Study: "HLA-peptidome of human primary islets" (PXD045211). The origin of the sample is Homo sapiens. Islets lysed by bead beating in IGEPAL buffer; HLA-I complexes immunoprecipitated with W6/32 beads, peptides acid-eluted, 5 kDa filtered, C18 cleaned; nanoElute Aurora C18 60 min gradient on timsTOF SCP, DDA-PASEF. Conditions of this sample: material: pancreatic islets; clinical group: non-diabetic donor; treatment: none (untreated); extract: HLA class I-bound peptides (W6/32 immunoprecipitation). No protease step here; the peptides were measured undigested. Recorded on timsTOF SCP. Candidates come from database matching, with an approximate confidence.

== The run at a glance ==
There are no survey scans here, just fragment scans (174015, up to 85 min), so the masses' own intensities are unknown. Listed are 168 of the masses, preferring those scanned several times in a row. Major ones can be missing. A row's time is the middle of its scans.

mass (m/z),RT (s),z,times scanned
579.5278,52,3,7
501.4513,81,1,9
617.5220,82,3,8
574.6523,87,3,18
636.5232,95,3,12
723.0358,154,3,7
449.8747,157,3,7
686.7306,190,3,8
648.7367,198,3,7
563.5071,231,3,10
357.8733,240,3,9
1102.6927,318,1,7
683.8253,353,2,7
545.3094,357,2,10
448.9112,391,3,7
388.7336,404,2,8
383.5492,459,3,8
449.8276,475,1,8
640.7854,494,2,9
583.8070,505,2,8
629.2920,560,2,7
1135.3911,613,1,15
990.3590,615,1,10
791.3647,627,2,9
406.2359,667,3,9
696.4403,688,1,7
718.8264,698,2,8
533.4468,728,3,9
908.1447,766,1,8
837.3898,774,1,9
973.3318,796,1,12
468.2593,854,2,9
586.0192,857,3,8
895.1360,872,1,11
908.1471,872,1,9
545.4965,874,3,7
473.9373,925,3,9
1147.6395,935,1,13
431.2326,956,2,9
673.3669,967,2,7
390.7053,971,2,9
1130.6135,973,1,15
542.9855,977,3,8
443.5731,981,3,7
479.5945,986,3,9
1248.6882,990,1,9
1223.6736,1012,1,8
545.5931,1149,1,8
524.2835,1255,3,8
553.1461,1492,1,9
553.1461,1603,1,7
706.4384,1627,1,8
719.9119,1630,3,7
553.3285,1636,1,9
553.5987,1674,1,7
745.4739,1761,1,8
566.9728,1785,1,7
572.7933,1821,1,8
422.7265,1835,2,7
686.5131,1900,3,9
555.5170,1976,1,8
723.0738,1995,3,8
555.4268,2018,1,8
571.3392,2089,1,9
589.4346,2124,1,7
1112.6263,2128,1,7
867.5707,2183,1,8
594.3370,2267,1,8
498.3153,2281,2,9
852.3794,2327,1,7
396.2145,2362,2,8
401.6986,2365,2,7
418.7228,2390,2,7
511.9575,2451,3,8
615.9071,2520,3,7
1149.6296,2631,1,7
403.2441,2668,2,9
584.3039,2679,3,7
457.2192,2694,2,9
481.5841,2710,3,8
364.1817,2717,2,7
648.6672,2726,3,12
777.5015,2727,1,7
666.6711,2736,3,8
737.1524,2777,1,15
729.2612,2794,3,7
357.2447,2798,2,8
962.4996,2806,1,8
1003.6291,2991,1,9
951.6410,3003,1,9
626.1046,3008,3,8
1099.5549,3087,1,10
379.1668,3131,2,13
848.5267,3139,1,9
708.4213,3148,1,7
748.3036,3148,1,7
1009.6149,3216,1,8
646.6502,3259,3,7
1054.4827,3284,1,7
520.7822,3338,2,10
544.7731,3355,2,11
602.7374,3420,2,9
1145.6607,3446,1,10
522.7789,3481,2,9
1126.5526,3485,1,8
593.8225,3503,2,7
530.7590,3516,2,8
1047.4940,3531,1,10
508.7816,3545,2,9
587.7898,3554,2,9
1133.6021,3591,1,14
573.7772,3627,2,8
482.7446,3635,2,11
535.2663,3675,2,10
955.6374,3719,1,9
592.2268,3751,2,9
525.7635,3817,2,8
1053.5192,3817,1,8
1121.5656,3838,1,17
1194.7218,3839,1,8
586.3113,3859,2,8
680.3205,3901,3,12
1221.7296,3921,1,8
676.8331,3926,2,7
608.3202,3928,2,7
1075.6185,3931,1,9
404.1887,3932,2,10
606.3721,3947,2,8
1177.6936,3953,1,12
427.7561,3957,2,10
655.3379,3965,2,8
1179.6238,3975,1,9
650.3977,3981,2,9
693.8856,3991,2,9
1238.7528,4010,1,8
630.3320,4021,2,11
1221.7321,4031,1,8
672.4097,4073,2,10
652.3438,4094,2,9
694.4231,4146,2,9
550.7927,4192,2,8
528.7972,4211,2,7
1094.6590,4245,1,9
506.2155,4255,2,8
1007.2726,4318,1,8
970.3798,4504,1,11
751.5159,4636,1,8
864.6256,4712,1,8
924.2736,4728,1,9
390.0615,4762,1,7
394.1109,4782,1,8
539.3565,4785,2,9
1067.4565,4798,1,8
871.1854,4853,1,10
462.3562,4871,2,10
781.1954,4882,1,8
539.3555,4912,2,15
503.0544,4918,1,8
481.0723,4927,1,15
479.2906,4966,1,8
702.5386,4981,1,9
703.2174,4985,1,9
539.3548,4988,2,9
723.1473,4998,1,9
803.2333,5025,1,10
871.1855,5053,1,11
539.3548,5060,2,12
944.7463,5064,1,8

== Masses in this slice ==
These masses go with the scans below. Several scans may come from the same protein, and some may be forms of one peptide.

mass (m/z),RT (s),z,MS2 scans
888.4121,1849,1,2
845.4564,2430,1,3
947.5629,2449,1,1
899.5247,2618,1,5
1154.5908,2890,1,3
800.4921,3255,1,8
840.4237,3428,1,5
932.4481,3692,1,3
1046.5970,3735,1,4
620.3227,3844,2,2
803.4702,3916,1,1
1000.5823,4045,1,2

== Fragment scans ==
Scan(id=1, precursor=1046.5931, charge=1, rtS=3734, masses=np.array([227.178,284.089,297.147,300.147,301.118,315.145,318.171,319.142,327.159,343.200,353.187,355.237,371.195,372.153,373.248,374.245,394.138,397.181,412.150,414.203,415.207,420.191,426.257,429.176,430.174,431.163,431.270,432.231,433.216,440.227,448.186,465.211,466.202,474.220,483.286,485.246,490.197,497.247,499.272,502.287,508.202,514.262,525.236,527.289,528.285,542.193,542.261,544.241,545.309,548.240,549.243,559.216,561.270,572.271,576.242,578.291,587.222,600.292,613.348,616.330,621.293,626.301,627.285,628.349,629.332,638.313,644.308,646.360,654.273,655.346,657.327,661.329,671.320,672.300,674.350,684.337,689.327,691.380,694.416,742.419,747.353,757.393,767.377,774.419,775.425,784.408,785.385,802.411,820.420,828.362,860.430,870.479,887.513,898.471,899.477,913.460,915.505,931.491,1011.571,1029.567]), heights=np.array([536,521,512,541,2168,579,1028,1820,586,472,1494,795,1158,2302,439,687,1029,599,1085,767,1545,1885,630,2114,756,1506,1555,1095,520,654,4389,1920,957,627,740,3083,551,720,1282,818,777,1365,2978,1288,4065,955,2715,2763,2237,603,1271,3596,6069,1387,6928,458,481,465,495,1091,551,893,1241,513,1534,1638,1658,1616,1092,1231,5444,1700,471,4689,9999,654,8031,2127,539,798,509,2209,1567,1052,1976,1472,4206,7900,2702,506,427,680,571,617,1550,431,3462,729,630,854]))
What each peak is:
y3 +QII 373.248
y4 +E 502.287
y5 +N 616.330
y7 +FG 820.420
b2 +II 227.178
b3 +F 374.245
b4 +G 431.270
b5 +N 545.309
b6 +E 674.350
b7 +Q 802.411
b8 +I 915.505
y3-H2O 355.237
y6-H2O 655.346
b5-NH3 528.285
b6-NH3 657.327
b7-H2O 784.408
b7-NH3 785.385
b8-NH3 898.471
a6 646.360
a7 774.419
precursor-NH3 1029.567
int GNE 301.118
int FGN 319.142
int EQI-H2O 353.187
int EQI 371.195
int NEQ 372.153
int GNEQ 429.176
int IFGN 432.231
int FGNE 448.186
int GNEQ 13C 430.174
Peptide: IIFGNEQII
Conf.: firm

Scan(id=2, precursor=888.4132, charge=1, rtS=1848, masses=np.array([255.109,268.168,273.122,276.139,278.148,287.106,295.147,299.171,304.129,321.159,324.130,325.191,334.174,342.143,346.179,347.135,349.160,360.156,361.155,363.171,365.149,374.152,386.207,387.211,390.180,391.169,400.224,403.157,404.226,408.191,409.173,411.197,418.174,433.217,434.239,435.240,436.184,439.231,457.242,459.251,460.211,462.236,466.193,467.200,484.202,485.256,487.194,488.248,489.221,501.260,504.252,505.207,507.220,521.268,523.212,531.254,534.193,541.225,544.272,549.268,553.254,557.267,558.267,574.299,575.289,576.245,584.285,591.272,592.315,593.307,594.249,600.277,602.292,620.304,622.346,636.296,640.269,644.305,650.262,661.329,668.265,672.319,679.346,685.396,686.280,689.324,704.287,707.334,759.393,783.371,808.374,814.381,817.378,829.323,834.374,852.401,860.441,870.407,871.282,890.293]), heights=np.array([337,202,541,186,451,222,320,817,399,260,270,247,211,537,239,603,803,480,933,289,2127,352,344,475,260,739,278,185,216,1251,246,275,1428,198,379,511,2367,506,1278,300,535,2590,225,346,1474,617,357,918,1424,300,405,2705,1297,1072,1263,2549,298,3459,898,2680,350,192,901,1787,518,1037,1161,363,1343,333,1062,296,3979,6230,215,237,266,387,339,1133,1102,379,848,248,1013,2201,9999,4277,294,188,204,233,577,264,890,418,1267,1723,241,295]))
What each peak is:
y5 484.202
y6 +G 541.225
y7 +Y 704.287
y8 +I 817.378
b5 462.236
b6 +S 549.268
b7 +A 620.304
b8 +S 707.334
y4-H2O 409.173
y5-H2O 466.193
y6-H2O 523.212
y7-H2O 686.280
b6-H2O 531.254
b7-H2O 602.292
b8-H2O 689.324
a5 434.239
a6 521.268
a7 592.315
a8 679.346
precursor-H2O 870.407
int GGSA 273.122
int IYG 334.174
int YGGS 365.149
Peptide: AIYGGSASY
Conf.: firm

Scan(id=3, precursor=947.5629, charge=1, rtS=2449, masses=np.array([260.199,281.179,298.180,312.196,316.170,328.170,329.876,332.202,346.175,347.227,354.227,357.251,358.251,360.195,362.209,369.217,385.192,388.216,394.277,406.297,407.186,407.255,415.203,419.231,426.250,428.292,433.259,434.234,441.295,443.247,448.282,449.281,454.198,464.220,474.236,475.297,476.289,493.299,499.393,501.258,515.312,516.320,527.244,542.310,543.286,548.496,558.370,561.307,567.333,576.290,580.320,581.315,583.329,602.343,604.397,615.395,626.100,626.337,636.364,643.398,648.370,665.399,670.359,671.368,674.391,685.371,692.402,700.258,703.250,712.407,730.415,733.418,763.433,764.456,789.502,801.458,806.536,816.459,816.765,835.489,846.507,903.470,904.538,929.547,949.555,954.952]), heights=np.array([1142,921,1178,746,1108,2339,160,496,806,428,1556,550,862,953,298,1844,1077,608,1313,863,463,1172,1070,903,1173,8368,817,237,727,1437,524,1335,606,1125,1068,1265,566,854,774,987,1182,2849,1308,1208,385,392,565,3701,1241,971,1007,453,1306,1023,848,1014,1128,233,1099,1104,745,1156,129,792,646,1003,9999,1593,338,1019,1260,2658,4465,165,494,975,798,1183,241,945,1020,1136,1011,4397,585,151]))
What each peak is:
y4 428.292
y5 +S 515.312
y7 +FA 733.418
y8 +L 846.507
b3 +TLF 362.209
b4 +A 433.259
b7 +SPL 730.415
b8 +A 801.458
b7-H2O 712.407
precursor-H2O 929.547
int SPL 298.180
int LFA 332.202
int ASPL 369.217
int LFAS 419.231
Peptide: TLFASPLAK
Conf.: good

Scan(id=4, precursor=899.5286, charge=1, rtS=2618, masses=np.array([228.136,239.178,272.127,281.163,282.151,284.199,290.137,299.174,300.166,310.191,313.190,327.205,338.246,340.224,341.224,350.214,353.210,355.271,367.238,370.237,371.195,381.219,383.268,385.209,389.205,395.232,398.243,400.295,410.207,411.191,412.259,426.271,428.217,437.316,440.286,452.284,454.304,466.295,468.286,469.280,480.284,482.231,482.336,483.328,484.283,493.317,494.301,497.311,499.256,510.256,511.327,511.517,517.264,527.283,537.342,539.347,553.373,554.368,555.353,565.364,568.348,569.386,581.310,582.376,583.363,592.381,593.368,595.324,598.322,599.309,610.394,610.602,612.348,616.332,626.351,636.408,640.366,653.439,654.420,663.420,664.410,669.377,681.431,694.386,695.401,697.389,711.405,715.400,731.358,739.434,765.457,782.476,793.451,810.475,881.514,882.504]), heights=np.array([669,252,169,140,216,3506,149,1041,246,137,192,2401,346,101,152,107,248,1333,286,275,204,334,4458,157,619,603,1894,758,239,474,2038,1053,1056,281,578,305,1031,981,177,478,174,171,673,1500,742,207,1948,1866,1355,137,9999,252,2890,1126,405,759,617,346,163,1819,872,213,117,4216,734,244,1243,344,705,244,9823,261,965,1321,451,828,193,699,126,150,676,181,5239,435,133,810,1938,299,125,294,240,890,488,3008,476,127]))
What each peak is:
y3 +AEA 290.137
y4 +V 389.205
y5 +Q 517.264
y6 +V 616.332
y7 +V 715.400
b3 +ALV 284.199
b4 +V 383.268
b5 +Q 511.327
b6 +V 610.394
b7 +A 681.431
b8 +E 810.475
y3-H2O 272.127
y4-H2O 371.195
y5-H2O 499.256
y6-H2O 598.322
y6-NH3 599.309
y7-H2O 697.389
b5-H2O 493.317
b5-NH3 494.301
b6-H2O 592.381
b6-NH3 593.368
b7-H2O 663.420
b7-NH3 664.410
b8-NH3 793.451
a4 355.271
a5 483.328
a7 653.439
a8 782.476
precursor-H2O 881.514
precursor-NH3 882.504
int VQ 228.136
int QVA 299.174
int VVQ 327.205
int VQVA 398.243
int VVQV 426.271
int QVAE 428.217
int LVVQ 440.286
Peptide: ALVVQVAEA
Conf.: good

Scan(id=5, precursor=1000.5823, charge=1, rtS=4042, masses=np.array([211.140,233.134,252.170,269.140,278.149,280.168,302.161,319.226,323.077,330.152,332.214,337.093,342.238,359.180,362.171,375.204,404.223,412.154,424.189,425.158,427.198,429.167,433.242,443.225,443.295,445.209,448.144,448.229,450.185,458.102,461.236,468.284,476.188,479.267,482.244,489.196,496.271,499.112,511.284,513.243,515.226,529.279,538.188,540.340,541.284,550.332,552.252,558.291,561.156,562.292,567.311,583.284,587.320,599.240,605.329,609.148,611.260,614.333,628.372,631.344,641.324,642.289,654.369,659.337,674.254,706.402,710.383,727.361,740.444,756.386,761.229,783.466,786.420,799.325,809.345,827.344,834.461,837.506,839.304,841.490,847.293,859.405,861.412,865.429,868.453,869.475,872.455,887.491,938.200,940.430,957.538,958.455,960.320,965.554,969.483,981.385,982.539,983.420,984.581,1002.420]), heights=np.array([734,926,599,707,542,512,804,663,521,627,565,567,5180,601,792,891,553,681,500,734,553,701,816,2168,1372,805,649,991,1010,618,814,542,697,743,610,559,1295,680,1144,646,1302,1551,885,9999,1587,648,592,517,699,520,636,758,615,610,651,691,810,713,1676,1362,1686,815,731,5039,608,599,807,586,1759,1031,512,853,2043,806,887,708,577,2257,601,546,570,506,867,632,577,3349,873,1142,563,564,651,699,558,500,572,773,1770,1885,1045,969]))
What each peak is:
y3 +PLL 342.238
y5 +PT 540.340
y7 +SL 740.444
y8 +P 837.506
b4 461.236
b5 +P 558.291
b6 +T 659.337
b7 +P 756.386
b8 +L 869.475
b4-H2O 443.225
b6-H2O 641.324
a4 433.242
a6 631.344
a8 841.490
int PSLPT 496.271
Peptide: YPSLPTPLL
Conf.: firm

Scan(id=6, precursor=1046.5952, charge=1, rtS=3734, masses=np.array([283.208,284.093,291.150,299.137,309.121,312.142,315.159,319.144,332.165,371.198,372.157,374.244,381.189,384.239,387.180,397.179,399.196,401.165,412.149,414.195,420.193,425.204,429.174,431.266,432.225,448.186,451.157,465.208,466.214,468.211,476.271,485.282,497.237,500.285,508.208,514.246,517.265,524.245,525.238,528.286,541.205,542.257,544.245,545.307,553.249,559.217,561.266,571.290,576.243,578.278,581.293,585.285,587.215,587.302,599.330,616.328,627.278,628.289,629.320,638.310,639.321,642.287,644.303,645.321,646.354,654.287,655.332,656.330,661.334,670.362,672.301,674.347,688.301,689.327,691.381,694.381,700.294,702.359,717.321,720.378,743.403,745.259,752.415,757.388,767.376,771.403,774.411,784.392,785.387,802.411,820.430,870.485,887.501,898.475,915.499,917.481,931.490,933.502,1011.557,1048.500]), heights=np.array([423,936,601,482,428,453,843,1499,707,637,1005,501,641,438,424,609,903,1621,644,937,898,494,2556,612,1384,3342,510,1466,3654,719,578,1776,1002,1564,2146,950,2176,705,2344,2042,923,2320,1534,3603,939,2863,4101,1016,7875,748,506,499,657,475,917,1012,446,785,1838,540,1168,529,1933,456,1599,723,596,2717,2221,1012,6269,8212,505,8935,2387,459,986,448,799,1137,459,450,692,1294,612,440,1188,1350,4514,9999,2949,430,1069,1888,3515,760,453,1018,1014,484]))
Same precursor as scan 1 and at about the same time. The peaks in common include scan 1's b3, b4, b5, b6, b7, b8, y5 and y7.
What each peak is:
y5 616.328
y7 +FG 820.430
y8 +I 933.502
b3 +IIF 374.244
b4 +G 431.266
b5 +N 545.307
b6 +E 674.347
b7 +Q 802.411
b8 +I 915.499
y6-H2O 655.332
b5-NH3 528.286
b6-H2O 656.330
b7-H2O 784.392
b7-NH3 785.387
b8-NH3 898.475
a6 646.354
a7 774.411
a8 887.501
int FGN 319.144
int EQI 371.198
int NEQ 372.157
int GNEQ 429.174
int IFGN 432.225
int FGNE 448.186
Peptide: IIFGNEQII
Conf.: firm

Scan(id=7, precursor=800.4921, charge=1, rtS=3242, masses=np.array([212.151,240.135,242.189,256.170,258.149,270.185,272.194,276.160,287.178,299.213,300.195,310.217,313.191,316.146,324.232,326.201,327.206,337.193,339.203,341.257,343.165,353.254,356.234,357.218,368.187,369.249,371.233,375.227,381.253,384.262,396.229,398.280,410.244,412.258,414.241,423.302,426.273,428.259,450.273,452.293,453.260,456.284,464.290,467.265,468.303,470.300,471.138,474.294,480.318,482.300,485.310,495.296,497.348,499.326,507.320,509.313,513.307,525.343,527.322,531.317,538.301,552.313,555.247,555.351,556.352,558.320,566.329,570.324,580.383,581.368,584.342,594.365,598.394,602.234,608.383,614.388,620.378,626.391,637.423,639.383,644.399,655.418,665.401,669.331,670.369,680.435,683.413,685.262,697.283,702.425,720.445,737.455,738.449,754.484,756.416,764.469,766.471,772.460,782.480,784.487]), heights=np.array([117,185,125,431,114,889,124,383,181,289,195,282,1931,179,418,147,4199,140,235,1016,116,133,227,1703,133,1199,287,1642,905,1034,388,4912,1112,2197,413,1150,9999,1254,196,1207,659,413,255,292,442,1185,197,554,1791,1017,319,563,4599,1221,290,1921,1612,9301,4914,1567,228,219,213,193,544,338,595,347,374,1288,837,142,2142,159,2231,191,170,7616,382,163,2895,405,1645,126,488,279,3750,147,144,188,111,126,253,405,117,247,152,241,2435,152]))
What each peak is:
y3 +TGV 276.160
y4 +V 375.227
y5 +V 474.294
y6 +G 531.317
y7 +L 644.399
b3 +GVL 270.185
b4 +G 327.206
b5 +V 426.273
b6 +V 525.343
b7 +T 626.391
b8 +G 683.413
y3-H2O 258.149
y4-H2O 357.218
y5-H2O 456.284
y6-H2O 513.307
b7-H2O 608.383
b8-H2O 665.401
a3 242.189
a4 299.213
a5 398.280
a6 497.348
a7 598.394
a8 655.418
precursor-H2O 782.480
int GVV 256.170
int VLGV 369.249
Peptide: GVLGVVTGV
Conf.: fair
Other candidates: LGVGVTGVV, speculative
Different peptides fit this precursor.
Apparently also in the isolation window: SVLAGVVGV, charge 1, m/z 800.49; its peaks: b3 300.195, b4 371.233, b5 428.259, b6 527.322, y7 614.388

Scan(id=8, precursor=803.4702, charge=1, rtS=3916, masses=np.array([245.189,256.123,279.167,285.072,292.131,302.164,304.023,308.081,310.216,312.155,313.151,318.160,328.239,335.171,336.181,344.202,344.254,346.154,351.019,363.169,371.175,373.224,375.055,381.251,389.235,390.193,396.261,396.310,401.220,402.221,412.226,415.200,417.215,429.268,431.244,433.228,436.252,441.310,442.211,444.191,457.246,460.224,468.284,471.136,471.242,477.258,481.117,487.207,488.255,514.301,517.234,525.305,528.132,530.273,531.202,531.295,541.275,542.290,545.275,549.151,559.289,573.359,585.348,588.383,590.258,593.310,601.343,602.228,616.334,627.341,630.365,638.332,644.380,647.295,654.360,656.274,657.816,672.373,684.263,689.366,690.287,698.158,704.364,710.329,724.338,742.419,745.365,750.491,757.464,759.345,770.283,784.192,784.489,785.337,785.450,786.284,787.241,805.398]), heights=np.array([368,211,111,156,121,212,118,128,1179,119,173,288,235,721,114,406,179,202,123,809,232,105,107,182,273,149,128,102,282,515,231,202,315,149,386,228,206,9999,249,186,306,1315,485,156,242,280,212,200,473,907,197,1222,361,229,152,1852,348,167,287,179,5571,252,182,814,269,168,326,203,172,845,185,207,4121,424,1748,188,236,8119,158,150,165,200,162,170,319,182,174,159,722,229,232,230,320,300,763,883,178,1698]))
What each peak is:
y2 +IL 245.189
y3 +V 344.254
y4 +P 441.310
y5 +F 588.383
b4 363.169
b5 +P 460.224
b6 +V 559.289
b7 +I 672.373
b5-H2O 442.211
b6-H2O 541.275
b7-H2O 654.360
a4 335.171
a6 531.295
a7 644.380
precursor-H2O 785.450
int SGF 292.131
int PVI 310.216
int FPV 344.202
int GFPV 401.220
Peptide: ASGFPVIL
Conf.: tentative
Other candidates: TNFPVLI, speculative; SQFPVIL, speculative
Different peptides fit this precursor.

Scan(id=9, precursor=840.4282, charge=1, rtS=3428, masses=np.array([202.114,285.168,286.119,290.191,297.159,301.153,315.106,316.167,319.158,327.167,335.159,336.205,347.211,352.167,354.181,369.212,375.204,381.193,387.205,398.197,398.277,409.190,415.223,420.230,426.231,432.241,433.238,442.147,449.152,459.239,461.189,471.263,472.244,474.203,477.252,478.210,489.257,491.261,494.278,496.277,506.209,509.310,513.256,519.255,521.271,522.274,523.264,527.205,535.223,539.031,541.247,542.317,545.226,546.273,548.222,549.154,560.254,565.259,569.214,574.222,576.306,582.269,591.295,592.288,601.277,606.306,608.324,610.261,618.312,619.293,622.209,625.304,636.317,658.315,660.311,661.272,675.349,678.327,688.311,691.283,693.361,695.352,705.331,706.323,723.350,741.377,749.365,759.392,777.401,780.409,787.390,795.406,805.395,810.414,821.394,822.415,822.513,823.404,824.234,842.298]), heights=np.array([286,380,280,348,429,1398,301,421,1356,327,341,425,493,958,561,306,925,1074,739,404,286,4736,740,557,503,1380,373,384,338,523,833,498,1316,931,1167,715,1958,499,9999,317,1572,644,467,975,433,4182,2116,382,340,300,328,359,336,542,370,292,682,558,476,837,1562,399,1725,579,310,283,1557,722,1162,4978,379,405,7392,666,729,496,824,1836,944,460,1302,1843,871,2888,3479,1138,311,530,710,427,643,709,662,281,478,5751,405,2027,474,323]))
What each peak is:
y7 693.361
b3 +FGF 352.167
b4 +G 409.190
b5 +I 522.274
b6 +N 636.317
b7 +S 723.350
y3-H2O 301.153
y4-NH3 415.223
y5-H2O 471.263
y5-NH3 472.244
y7-H2O 675.349
b6-H2O 618.312
b6-NH3 619.293
b7-H2O 705.331
b7-NH3 706.323
a4 381.193
a5 494.278
a6 608.324
a7 695.352
precursor-H2O 822.415
precursor-NH3 823.404
int GFGI 375.204
Peptide: FGFGINSV
Conf.: good
Other candidates: FFGGINSV, speculative
The order of two neighbouring residues is in doubt.

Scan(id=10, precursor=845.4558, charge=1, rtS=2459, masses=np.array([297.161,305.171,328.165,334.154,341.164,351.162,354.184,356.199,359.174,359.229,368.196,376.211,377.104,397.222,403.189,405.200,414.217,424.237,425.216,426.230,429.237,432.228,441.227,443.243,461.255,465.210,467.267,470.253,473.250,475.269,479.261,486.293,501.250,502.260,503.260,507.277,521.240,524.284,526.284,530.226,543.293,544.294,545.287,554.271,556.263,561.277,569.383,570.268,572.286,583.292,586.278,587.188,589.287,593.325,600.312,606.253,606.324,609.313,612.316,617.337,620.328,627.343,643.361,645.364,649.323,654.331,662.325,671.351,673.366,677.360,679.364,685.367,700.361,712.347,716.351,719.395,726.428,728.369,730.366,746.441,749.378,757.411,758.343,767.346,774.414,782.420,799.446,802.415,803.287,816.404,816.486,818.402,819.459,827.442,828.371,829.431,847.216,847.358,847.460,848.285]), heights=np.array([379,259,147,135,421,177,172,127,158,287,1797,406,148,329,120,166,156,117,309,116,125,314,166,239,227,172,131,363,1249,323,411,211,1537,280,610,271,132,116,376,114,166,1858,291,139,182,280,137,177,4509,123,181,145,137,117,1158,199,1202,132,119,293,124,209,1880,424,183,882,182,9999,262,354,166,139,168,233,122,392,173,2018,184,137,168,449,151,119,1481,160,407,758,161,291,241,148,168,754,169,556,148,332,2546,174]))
What each peak is:
y6 606.324
y7 +A 677.360
y8 +P 774.414
b4 368.196
b5 +G 425.216
b6 +F 572.286
b7 +V 671.351
b8 +G 728.369
y6-NH3 589.287
b4-NH3 351.162
b6-H2O 554.271
b7-NH3 654.331
a5 397.222
a6 544.294
a7 643.361
precursor-H2O 827.442
int PAQ 297.161
int QGFV 432.228
int PAQGF 501.250
int PAQGFV 600.312
int PAQGF 13C 502.260
Peptide: APAQGFVGV
Conf.: firm

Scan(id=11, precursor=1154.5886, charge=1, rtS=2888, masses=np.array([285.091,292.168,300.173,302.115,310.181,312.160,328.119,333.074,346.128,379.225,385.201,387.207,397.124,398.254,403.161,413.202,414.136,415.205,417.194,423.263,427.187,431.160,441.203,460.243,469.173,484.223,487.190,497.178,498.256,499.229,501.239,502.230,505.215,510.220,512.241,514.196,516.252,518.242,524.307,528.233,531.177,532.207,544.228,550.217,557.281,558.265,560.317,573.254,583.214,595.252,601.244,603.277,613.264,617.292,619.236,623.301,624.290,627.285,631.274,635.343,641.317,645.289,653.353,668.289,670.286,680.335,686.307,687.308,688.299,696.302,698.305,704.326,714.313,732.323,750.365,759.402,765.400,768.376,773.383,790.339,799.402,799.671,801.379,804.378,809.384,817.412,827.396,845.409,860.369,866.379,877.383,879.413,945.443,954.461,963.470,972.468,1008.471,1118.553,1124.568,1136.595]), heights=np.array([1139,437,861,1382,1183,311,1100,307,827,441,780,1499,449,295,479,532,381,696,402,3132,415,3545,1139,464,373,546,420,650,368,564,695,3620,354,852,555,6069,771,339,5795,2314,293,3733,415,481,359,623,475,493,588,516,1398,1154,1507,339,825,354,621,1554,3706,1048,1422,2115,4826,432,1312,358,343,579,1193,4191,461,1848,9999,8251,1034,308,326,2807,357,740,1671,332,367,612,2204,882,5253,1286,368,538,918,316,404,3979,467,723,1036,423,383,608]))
What each peak is:
y2 +YK 310.181
y3 +L 423.263
y4 +T 524.307
y5 +E 653.353
y6 +D 768.376
y7 +W 954.461
b3 +SIW 387.207
b4 +D 502.230
b5 +E 631.274
b6 +T 732.323
b7 +L 845.409
b8 +Y 1008.471
y2-H2O 292.168
y5-H2O 635.343
y6-H2O 750.365
b4-H2O 484.223
b5-H2O 613.264
b6-H2O 714.313
b7-H2O 827.396
a5 603.277
a6 704.326
a7 817.412
int IW 300.173
int WD 302.115
int DET-H2O 328.119
int DET 346.128
int IWD 415.205
int WDE 431.160
int WDET 532.207
Peptide: SIWDETLYK
Conf.: firm

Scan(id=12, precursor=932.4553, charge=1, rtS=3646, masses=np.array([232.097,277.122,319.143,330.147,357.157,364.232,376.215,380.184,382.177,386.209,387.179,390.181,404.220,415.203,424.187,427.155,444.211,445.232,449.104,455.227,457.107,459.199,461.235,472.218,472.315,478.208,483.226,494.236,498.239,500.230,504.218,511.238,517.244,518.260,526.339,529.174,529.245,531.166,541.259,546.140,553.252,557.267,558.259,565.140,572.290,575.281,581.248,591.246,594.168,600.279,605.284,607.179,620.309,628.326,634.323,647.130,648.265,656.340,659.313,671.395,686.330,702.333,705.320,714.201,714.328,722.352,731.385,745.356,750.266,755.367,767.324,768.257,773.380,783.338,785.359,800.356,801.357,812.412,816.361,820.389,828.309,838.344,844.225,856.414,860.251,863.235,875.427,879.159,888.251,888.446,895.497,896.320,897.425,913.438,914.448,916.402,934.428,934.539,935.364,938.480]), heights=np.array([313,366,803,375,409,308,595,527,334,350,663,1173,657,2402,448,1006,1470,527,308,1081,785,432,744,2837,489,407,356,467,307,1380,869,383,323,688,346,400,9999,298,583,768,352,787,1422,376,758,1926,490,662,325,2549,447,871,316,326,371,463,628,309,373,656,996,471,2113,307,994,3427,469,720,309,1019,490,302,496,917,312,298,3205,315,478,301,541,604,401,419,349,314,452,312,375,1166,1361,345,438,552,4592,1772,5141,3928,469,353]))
What each peak is:
y4 404.220
y5 +G 461.235
y6 +G 518.260
y7 +G 575.281
y8 +F 722.352
b4 415.203
b5 +G 472.218
b6 +G 529.245
b7 +A 600.279
b8 +N 714.328
b9 +S 801.357
y4-H2O 386.209
y5-NH3 444.211
y7-H2O 557.267
y7-NH3 558.259
y8-NH3 705.320
b6-H2O 511.238
b9-H2O 783.338
a7 572.290
a8 686.330
precursor-H2O 914.448
int FGGG 319.143
int GANS 330.147
Peptide: (-17.03)-QVFGGGANSL
Conf.: firm

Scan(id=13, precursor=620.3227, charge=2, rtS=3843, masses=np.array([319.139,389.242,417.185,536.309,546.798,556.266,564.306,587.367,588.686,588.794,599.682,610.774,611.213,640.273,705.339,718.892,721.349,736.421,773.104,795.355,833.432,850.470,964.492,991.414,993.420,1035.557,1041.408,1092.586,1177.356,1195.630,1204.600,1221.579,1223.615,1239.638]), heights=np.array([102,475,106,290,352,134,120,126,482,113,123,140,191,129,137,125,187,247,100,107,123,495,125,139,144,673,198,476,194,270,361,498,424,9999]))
What each peak is:
y3 +LEK 389.242
y4 +F 536.309
y6 +SL 736.421
y7 +N 850.470
y10 +GGA 1035.557
y11 +G 1092.586
y11^2 546.798
b4 319.139
b10 964.492
y7-NH3 833.432
precursor 1239.638
Peptide: FGGGANSLFLEK
Conf.: firm

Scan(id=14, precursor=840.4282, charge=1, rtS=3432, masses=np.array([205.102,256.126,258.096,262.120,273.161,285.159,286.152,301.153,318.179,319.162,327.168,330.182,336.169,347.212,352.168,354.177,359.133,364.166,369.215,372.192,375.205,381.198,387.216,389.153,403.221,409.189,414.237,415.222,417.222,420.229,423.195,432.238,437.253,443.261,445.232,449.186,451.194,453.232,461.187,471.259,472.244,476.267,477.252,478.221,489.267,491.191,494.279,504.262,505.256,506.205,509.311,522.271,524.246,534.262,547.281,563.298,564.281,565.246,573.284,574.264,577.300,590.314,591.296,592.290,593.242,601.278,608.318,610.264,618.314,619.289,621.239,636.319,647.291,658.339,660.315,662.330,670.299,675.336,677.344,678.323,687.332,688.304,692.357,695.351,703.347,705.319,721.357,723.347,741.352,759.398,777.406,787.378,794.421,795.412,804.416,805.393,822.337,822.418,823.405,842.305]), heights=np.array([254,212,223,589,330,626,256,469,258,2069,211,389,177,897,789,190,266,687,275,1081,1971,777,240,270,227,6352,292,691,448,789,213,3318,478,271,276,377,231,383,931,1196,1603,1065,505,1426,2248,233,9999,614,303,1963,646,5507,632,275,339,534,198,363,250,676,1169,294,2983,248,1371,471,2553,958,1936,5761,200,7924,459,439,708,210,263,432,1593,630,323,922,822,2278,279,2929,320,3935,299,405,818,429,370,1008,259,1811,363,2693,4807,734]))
Same precursor as scan 9 and at about the same time. Shared peaks include scan 9's b3, b4, b5, b6 and b7.
What each peak is:
y3 +NSV 319.162
y5 +GI 489.267
b2 +FG 205.102
b3 +F 352.168
b4 +G 409.189
b5 +I 522.271
b6 +N 636.319
b7 +S 723.347
y3-H2O 301.153
y4-H2O 414.237
y4-NH3 415.222
y5-H2O 471.259
y5-NH3 472.244
y7-H2O 675.336
b5-H2O 504.262
b6-H2O 618.314
b6-NH3 619.289
a4 381.198
a5 494.279
a6 608.318
a7 695.351
precursor-H2O 822.418
precursor-NH3 823.405
int GFG 262.120
int GIN 285.159
int FGI 318.179
int GINS 372.192
int GFGI 375.205
Peptide: FGFGINSV
Conf.: good

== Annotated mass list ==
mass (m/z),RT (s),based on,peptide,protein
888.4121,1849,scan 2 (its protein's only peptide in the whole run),AIYGGSASY,DUSP16 (rests on one peptide)
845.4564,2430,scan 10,APAQGFVGV,POM121 (or a close relative)
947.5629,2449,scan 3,TLFASPLAK,POM121
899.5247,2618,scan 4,ALVVQVAEA,HEXB
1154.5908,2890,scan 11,SIWDETLYK,RRAGA (or a close relative)
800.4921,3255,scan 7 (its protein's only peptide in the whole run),GVLGVVTGV (uncertain),"MOCS3, if the peptide is right (rests on one peptide)"
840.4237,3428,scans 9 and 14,FGFGINSV,POM121 (or a close relative)
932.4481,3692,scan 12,(-17.03)-QVFGGGANSL,TOB2
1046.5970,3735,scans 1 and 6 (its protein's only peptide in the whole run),IIFGNEQII,TRAPPC8 (rests on one peptide)
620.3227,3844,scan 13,FGGGANSLFLEK,TOB2
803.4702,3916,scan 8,ASGFPVIL (uncertain),"HEXB, if the peptide is right"
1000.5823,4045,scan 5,YPSLPTPLL,POM121 (or a close relative)

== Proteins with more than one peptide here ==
- Scans 3, 5, 9, 10 and 14: 4 peptides of Nuclear envelope pore membrane protein POM 121 (POM121, Q96HA1). These scans cover residues 104-112, 198-206, 836-843 and 1206-1214 of its 1249 residues. 3 of the peptides could also come from a close relative.
- Scans 12 and 13: 2 peptides of Protein Tob2 (TOB2, Q14106). These scans cover residues 303-316 of its 344 residues.